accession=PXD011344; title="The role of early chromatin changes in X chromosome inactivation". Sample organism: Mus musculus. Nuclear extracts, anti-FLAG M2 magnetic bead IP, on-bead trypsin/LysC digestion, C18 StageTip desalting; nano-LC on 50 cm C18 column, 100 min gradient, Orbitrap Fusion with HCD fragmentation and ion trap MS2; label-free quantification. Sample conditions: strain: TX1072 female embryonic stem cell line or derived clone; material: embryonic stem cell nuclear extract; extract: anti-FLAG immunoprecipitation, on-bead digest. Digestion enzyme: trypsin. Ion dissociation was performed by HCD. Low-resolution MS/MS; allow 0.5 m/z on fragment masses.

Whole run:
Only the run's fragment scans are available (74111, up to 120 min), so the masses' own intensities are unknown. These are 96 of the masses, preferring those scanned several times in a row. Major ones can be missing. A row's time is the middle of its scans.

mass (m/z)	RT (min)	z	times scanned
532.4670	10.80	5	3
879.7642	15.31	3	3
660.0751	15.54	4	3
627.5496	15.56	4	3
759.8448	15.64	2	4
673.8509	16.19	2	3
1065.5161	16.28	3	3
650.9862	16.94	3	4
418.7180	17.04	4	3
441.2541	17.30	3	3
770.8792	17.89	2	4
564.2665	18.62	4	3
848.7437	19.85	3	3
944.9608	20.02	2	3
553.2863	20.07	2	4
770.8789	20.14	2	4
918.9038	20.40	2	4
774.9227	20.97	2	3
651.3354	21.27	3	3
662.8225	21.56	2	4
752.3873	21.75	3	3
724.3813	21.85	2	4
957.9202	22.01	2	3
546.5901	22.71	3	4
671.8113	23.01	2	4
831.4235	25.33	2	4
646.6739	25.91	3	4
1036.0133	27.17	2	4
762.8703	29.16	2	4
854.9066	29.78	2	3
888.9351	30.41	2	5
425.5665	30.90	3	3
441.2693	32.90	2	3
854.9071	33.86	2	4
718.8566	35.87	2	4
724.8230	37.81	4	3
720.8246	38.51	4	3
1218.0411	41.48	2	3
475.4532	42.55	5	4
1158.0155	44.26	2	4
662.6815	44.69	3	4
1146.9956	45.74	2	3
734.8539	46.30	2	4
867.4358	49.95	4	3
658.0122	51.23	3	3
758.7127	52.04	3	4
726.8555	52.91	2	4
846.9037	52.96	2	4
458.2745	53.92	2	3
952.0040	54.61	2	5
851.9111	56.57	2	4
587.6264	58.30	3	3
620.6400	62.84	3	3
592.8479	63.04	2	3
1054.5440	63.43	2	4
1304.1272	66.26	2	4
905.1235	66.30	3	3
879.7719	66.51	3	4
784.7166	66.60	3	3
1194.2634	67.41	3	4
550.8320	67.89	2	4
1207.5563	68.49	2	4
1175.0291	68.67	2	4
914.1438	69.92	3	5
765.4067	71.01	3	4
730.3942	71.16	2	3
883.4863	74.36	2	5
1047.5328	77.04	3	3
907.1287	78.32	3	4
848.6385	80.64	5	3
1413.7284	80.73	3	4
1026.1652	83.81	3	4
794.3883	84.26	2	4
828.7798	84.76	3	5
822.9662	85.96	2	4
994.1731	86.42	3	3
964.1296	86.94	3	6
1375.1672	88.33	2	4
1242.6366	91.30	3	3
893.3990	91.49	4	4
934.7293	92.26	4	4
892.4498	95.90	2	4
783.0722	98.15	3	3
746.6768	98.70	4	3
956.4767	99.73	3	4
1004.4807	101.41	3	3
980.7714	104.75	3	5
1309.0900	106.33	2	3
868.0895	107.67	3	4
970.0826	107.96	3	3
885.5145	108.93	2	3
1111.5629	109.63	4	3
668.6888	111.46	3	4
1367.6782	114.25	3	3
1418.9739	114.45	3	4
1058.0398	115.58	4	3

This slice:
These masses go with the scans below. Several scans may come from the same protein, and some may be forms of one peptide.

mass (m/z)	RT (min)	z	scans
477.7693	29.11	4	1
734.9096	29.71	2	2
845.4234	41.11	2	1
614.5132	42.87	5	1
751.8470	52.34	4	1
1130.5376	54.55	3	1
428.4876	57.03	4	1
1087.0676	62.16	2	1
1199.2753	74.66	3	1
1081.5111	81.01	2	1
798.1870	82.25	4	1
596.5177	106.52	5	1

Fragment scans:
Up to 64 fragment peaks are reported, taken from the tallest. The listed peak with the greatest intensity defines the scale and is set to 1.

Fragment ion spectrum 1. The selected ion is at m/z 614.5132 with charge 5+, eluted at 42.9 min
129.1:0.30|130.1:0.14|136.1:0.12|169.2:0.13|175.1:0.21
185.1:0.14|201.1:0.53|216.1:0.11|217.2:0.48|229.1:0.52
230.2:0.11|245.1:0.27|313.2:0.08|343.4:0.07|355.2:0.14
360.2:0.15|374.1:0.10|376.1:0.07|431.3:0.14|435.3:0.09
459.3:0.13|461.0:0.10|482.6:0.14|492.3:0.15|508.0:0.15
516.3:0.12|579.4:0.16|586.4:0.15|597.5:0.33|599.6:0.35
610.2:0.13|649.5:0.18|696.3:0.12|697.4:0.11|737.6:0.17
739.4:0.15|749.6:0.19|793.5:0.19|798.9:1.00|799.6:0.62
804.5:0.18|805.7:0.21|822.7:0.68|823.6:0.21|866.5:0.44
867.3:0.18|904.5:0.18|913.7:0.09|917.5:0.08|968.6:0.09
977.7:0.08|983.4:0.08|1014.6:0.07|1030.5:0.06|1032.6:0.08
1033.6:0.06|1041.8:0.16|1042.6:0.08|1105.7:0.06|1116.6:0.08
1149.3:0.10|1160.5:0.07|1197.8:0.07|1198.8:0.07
Sequences that fit:
* VEMLMAPSKEQDVLLSHQDTKQEGGLGK (very strong, 99%)
From: Kinectin (Ktn1, Q61595)
Interpreted peaks:
129.1,y1-H2O+
201.1,a2+
216.1,y5++
229.1,b2+
360.2,b3+
374.1,y4+
431.3,y5+
459.3,y9++
649.5,y12++
737.6,y20+++
749.6,y14++
798.9,y22+++
822.7,y23+++
866.5,y24+++
917.5,y9+
1014.6,y10-H2O+
1032.6,y10+
1033.6,y10+ isotope
1041.8,y19++
1105.7,y20++
1116.6,b10+
1149.3,y21++
1160.5,y11+
1197.8,y22++

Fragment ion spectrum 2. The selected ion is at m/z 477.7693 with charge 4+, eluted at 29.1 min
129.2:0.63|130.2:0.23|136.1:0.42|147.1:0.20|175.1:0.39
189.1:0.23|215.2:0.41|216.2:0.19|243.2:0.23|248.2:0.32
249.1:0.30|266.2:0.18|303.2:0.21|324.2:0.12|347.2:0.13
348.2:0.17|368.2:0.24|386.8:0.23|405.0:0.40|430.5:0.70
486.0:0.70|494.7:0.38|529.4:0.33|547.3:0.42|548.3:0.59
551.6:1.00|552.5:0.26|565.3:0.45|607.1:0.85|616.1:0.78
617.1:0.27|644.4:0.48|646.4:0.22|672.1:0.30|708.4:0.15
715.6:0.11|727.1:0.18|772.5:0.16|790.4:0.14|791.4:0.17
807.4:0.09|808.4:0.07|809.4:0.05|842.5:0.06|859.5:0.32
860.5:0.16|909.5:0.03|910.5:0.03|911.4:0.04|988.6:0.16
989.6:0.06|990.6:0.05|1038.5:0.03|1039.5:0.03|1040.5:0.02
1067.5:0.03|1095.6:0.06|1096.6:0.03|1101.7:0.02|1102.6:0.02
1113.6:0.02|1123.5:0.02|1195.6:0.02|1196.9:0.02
Sequences that fit:
* QHVEAIELESKDLLKR (very strong, 99%)
From: Kinectin (Ktn1, Q61595)
Interpreted peaks:
175.1,y1+
266.2,b2+
303.2,y2+
347.2,b3-H2O+
348.2,b3-NH3+
368.2,y9+++
386.8,y6++
430.5,y7++
494.7,y8++
529.4,y4+
547.3,b5-H2O+
548.3,b5-NH3+ or y14+++
551.6,y9++
565.3,b5+
616.1,y10++
644.4,y5+
708.4,y12++
772.5,y6+
790.4,b7-NH3+
807.4,b7+
842.5,y7-NH3+
859.5,y7+
860.5,y7+ isotope
988.6,y8+
989.6,y8+ isotope
1101.7,y9+
1102.6,y9+ isotope

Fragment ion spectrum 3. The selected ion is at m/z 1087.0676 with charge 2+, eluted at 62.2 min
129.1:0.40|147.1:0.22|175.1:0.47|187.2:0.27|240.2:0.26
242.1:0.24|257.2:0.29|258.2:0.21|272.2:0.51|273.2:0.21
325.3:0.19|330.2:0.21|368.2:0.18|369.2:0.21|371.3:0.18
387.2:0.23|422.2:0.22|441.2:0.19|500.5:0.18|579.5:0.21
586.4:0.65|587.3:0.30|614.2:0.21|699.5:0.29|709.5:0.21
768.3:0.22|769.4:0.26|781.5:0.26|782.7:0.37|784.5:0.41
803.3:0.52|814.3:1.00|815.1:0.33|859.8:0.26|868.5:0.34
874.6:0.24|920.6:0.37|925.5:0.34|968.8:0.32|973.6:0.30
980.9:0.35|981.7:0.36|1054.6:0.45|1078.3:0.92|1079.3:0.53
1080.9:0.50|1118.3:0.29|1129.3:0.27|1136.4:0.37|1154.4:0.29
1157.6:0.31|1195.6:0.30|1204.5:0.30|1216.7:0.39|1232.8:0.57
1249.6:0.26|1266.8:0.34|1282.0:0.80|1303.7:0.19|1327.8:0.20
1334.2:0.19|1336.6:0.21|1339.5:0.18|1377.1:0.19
Sequences that fit:
* GSQEGSPPLQHELIIPQWR as its M+1 isotope (moderate, 65%)
From: Disintegrin and metalloproteinase domain-containing protein 19 (Adam19, O35674), if the peptide is right
Interpreted peaks:
175.1,y1+
273.2,b3+
441.2,b5-H2O+
586.4,y4+
587.3,y4+ isotope
699.5,y5+
814.3,y13++
925.5,y7+
1054.6,y8+

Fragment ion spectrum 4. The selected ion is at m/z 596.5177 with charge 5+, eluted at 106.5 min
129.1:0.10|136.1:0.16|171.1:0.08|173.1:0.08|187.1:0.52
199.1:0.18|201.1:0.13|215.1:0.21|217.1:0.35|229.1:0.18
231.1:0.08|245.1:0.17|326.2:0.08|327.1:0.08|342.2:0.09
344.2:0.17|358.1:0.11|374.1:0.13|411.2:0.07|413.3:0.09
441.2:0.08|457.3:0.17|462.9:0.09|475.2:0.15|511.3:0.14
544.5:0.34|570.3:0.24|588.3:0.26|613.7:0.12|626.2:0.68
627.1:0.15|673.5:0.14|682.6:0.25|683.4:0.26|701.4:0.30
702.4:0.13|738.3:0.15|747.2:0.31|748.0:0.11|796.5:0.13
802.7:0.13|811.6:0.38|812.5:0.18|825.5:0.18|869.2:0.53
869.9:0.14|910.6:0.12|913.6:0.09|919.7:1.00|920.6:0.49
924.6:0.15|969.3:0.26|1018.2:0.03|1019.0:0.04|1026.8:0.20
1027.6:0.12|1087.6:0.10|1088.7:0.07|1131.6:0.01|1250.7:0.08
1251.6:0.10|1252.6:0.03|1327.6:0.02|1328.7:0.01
Sequences that fit:
* MLLTEILLDVTDEEIYYVAKDAHRK (very strong, 99%)
From: Splicing factor, arginine/serine-rich 18 (Pnisr, B2RUA1)
Interpreted peaks:
129.1,y1-H2O+
136.1,imm. Y
217.1,a2+
245.1,b2+
358.1,b3+
413.3,y7++
441.2,b4-H2O+
462.9,y8++
511.3,y4+
544.5,y9++
570.3,b5-H2O+
588.3,b5+
626.2,y5+
627.1,y5+ isotope
682.6,y11++
683.4,b6-H2O+
701.4,b6+
702.4,b6+ isotope
747.2,y12++
796.5,b7-H2O+
811.6,y13++
825.5,y7+
869.2,y14++
919.7,y15++
924.6,y8+
969.3,y16++
1018.2,y17-NH3++
1019.0,b17-H2O++
1026.8,y17++
1087.6,y9+
1088.7,y9+ isotope
1250.7,y10+
1251.6,y21-H2O++

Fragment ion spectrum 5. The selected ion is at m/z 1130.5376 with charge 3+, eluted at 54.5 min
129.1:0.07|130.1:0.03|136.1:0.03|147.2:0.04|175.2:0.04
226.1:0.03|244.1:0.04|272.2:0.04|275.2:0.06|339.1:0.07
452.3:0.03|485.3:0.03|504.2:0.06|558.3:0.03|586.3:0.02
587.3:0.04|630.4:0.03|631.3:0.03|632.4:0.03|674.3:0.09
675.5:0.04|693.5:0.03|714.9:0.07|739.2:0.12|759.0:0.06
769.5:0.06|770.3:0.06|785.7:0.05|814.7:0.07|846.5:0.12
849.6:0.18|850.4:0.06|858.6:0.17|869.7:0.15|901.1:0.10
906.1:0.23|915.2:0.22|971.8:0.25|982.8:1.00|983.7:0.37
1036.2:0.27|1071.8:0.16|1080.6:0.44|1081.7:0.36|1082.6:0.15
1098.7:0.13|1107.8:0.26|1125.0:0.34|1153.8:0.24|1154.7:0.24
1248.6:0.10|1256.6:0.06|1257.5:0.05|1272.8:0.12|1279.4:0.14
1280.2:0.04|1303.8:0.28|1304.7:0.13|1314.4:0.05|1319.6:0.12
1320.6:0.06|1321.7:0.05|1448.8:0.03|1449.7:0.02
Sequences that fit:
* EMNEFIHREQNSLSLLEASEADGDAVNDKK (strong, 90%)
From: Splicing factor, arginine/serine-rich 18 (Pnisr, B2RUA1)
Interpreted peaks:
129.1,y1-H2O+
147.2,y1+
275.2,y2+
586.3,y5-NH3+
674.3,y6+
675.5,y6+ isotope
846.5,y8+
849.6,b14-H2O++
858.6,b14++
906.1,b15-H2O++ or b24+++
915.2,b15++
971.8,b16++
1036.2,b17++
1071.8,b18++
1248.6,y12+
1272.8,b22++
1319.6,y13+
1320.6,y13+ isotope
1448.8,y14+
1449.7,y14+ isotope

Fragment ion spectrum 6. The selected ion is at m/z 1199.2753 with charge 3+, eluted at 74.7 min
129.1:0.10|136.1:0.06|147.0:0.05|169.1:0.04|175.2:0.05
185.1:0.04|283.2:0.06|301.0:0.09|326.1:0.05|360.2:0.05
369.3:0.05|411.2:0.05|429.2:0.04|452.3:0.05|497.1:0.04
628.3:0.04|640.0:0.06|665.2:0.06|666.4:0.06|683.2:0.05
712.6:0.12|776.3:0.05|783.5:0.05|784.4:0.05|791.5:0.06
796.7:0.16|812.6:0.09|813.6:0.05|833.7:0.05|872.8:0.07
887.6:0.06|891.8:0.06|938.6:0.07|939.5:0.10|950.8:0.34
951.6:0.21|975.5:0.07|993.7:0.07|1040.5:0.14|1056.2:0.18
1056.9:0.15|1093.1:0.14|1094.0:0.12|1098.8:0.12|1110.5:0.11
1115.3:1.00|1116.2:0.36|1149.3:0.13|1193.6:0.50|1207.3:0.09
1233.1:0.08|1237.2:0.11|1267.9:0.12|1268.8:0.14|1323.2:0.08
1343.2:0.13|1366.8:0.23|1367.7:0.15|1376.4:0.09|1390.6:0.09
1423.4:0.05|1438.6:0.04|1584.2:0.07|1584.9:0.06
Sequences that fit:
* NSVQPSHLFIQDPTMPPNPAPNPLTQ(deam)LEEARR (moderate, 65%)
* NSVQPSHLFIQ(deam)DPTMPPNPAPNPLTQLEEARR (very weak, 5%)
* NSVQPSHLFIQDPTMPPNPAPNPLTQLEEARR as its M+1 isotope (very weak, 5%)
From: Axin-1 (Axin1, O35625), if the peptide is right
Interpreted peaks under the best match:
175.2,y1+
185.1,b2-NH3+
283.2,b3-H2O+
301.0,b3+
411.2,b4-H2O+
429.2,b4+
796.7,y14++
950.8,y17++
1115.3,y20++
1193.6,precursor-H2O+++
1237.2,y22++
1366.8,b12+
1367.7,b12+ isotope
1584.2,y28++

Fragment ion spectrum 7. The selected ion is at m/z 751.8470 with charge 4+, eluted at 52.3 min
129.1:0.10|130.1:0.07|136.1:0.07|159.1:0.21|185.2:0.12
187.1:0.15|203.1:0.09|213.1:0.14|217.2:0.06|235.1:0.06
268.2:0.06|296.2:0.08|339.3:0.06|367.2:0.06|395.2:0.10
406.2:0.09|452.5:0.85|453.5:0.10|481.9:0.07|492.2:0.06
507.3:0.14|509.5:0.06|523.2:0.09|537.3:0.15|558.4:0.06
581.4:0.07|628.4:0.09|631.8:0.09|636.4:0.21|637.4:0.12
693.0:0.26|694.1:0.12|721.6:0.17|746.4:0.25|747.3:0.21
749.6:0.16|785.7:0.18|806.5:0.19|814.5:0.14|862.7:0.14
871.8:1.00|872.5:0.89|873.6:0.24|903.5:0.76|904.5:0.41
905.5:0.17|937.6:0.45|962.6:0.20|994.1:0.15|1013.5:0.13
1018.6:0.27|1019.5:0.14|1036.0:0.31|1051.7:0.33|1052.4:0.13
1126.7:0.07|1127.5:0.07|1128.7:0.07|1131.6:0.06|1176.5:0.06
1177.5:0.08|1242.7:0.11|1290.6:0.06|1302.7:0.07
Sequences that fit:
* GTHVYRGPEEEEGEGDMLDPGLVMTGTK (very strong, 99%)
From: Disintegrin and metalloproteinase domain-containing protein 19 (Adam19, O35674)
Interpreted peaks:
129.1,y1-H2O+
136.1,imm. Y
159.1,b2+
268.2,a3+
296.2,b3+
367.2,a4+
395.2,b4+
406.2,y4+
452.5,y9++
537.3,y5+
558.4,b5+
628.4,b11++
631.8,y12++
636.4,y6+
693.0,b12++
721.6,b13++
749.6,y7+
785.7,b14++
806.5,y8+
814.5,b15++
871.8,b16++
903.5,y9+
904.5,y9+ isotope
937.6,b17++
994.1,b18++
1018.6,y10+
1019.5,y10+ isotope
1051.7,b19++
1126.7,b10+
1131.6,y11+

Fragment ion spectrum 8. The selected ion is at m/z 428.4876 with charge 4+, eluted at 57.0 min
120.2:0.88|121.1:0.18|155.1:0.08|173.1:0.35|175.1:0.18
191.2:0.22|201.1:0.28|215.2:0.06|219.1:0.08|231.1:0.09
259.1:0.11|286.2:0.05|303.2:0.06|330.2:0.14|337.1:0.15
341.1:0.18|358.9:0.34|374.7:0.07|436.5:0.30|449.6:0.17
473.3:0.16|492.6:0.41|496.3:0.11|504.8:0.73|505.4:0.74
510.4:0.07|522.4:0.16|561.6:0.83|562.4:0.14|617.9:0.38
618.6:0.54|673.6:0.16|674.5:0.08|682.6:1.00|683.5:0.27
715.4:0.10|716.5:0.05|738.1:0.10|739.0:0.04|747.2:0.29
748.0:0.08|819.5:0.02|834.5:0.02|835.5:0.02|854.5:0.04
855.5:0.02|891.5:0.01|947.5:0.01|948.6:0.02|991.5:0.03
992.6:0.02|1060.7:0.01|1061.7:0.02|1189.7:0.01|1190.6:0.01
Sequences that fit:
* FAEELIHRLEAVQR (very strong, 99%)
From: Axin-1 (Axin1, O35625)
Interpreted peaks:
120.2,imm. F
175.1,y1+
191.2,a2+
201.1,b2-H2O+
219.1,b2+
286.2,y2-NH3+
303.2,y2+
330.2,b3-H2O+
337.1,y8+++
374.7,y9+++
436.5,y7++
473.3,y4+
504.8,y8++
522.4,y13+++
561.6,y9++
617.9,y10++
673.6,y11-H2O++
682.6,y11++
715.4,y6+
716.5,y6+ isotope
738.1,y12-H2O++
747.2,y12++
854.5,y7-NH3+
855.5,y7-NH3+ isotope
991.5,y8-NH3+
992.6,y8-NH3+ isotope

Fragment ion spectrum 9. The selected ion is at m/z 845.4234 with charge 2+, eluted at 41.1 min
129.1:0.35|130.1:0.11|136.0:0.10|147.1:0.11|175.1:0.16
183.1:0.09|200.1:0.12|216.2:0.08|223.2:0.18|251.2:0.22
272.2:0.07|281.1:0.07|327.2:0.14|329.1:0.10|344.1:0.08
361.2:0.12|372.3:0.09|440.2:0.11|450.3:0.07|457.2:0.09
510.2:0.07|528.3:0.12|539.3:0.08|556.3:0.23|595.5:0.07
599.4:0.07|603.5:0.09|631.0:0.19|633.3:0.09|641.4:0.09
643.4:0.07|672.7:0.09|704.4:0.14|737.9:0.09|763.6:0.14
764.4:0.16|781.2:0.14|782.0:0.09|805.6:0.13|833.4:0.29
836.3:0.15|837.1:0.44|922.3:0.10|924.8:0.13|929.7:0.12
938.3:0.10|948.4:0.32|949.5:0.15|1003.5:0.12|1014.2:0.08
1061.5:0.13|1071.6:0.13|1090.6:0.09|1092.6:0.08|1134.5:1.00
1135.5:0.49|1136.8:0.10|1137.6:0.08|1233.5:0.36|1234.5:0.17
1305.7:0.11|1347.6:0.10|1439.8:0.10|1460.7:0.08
Sequences that fit:
* KTNLVWDEASGQWR (very strong, 99%)
From: Ribosome biogenesis regulatory protein homolog (Rrs1, Q9CYH6)
Interpreted peaks:
175.1,y1+
327.2,b3-NH3+
344.1,b3+
361.2,y2+
440.2,b4-NH3+
457.2,b4+
528.3,a5+ or y4-H2O+
539.3,b5-NH3+
556.3,b5+
633.3,y5+
704.4,y6+
833.4,y7+
836.3,precursor-H2O++
948.4,y8+
949.5,y8+ isotope
1134.5,y9+
1135.5,y9+ isotope
1233.5,y10+
1234.5,y10+ isotope
1460.7,y12+

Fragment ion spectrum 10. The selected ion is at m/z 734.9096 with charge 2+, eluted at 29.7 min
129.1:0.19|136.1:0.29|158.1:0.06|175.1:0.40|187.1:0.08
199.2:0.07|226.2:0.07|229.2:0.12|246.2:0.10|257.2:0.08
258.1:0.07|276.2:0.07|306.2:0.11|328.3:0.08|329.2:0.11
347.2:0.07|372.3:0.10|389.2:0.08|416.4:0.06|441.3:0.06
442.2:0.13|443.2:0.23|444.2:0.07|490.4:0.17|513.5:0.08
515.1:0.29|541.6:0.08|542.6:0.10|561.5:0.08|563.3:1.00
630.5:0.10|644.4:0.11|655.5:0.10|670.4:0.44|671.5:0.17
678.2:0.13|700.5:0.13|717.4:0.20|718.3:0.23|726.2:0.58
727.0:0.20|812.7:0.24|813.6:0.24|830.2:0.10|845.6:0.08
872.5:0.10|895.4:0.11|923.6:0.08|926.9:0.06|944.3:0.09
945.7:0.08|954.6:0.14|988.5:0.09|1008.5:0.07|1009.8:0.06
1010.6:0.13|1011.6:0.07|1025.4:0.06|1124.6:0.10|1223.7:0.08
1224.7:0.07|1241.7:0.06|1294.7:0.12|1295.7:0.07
Sequences that fit:
* LPTERVEEAVVAR (very strong, 99%)
From: Ribosome biogenesis regulatory protein homolog (Rrs1, Q9CYH6)
Interpreted peaks:
158.1,y1-NH3+
175.1,y1+
229.2,y2-NH3+
246.2,y2+
328.3,y3-NH3+
441.3,b4+
513.5,b9++
515.1,y9++ or y5+
644.4,y6+
726.2,precursor-H2O++
872.5,y8+
954.6,b8+
1008.5,b9-NH3+
1010.6,y9-H2O+
1025.4,b9+
1124.6,b10+
1223.7,b11+
1224.7,b11+ isotope
1241.7,y11-NH3+
1294.7,b12+
1295.7,b12+ isotope

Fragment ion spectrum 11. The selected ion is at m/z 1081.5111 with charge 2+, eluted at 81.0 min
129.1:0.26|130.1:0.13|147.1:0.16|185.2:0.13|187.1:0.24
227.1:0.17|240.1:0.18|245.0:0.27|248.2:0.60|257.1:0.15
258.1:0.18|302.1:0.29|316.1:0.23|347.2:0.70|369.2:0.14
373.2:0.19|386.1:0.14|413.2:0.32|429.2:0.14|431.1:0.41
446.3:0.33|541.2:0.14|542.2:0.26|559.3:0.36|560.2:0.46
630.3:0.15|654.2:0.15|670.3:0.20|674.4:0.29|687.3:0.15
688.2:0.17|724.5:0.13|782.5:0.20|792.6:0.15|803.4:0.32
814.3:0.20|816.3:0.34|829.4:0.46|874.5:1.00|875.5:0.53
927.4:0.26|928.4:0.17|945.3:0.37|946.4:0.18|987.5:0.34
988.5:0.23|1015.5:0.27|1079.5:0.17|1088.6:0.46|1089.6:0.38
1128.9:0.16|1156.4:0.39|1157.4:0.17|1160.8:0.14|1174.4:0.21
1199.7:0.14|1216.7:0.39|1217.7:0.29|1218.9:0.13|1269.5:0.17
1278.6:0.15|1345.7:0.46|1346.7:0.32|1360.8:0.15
Sequences that fit:
* EQDVLLS(ph)HQDTKQEGGLGK (moderate, 70%)
From: Kinectin (Ktn1, Q61595), if the peptide is right
Interpreted peaks:
129.1,y1-H2O+
147.1,y1+
187.1,y2-NH3+
240.1,b2-H2O+
258.1,b2+
373.2,b3+
413.2,y5-H2O+
431.1,y5+
542.2,y6-H2O+
560.2,y6+
670.3,a6+ or y7-H2O+
688.2,y7+
816.3,y8+
874.5,b16-H3PO4++
1015.5,y10-NH3+

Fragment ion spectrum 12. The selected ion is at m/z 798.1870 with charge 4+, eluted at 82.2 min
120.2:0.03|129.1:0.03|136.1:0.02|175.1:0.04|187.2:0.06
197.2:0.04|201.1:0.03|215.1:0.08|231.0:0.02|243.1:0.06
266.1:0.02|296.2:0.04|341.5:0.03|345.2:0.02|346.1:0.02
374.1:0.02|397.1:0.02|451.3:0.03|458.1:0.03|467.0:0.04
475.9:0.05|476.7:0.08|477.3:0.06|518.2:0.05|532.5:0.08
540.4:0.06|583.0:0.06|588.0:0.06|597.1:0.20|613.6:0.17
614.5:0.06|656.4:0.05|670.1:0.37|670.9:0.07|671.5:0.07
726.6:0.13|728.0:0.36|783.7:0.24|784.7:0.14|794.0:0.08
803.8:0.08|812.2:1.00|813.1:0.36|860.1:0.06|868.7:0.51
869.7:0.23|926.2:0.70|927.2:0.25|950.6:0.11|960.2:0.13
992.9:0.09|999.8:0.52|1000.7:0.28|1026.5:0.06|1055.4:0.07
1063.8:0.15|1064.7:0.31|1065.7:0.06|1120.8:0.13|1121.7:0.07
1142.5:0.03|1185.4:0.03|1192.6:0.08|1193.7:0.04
Sequences that fit:
* ITVHKELELEFDLGNLLASDRNPPTVLR (very strong, 99%)
From: Ribosome biogenesis regulatory protein homolog (Rrs1, Q9CYH6)
Interpreted peaks:
120.2,imm. F
175.1,y1+
187.2,a2+
197.2,b2-H2O+
215.1,b2+
296.2,b3-H2O+
451.3,b4+
475.9,b8++
476.7,y8++
532.5,b9++
597.1,b10++
613.6,y11++
670.1,y12++ or b11++
726.6,y13++
728.0,b12++
783.7,y14++
794.0,precursor-H2O++++
812.2,y15++
868.7,y16++
926.2,y17++
950.6,b8+
992.9,y26+++
999.8,y18++
1063.8,b9+ or y19++
1120.8,y20++
1185.4,y21++
1192.6,b10+
1193.7,b10+ isotope

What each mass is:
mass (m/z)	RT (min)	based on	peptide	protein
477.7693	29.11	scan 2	QHVEAIELESKDLLKR	Ktn1
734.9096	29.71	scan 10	LPTERVEEAVVAR	Rrs1
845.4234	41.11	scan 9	KTNLVWDEASGQWR	Rrs1
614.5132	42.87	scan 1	VEMLMAPSKEQDVLLSHQDTKQEGGLGK	Ktn1
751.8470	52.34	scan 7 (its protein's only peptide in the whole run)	GTHVYRGPEEEEGEGDMLDPGLVMTGTK	Adam19 (rests on one peptide)
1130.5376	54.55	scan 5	EMNEFIHREQNSLSLLEASEADGDAVNDKK	Pnisr
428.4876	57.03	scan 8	FAEELIHRLEAVQR	Axin1
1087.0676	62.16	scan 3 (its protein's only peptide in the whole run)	GSQEGSPPLQHELIIPQWR as its M+1 isotope (uncertain)	Adam19, if the peptide is right (rests on one peptide)
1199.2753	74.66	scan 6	NSVQPSHLFIQDPTMPPNPAPNPLTQ(deam)LEEARR (uncertain)	Axin1, if the peptide is right
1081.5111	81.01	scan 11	EQDVLLS(ph)HQDTKQEGGLGK (uncertain)	Ktn1, if the peptide is right
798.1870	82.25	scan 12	ITVHKELELEFDLGNLLASDRNPPTVLR	Rrs1
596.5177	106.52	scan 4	MLLTEILLDVTDEEIYYVAKDAHRK	Pnisr

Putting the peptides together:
- Scans 1 and 2: 2 peptides of Kinectin (Ktn1, Q61595). These scans cover residues 183-210 and 1039-1054 of its 1327 residues. Scan 11 may belong here too.
- Scans 4 and 5: 2 peptides of Splicing factor, arginine/serine-rich 18 (Pnisr, B2RUA1). These scans cover residues 340-364 and 454-483 of its 814 residues.
- Scans 9, 10 and 12: 3 peptides of Ribosome biogenesis regulatory protein homolog (Rrs1, Q9CYH6). These scans cover residues 24-51, 79-91 and 128-141 of its 365 residues.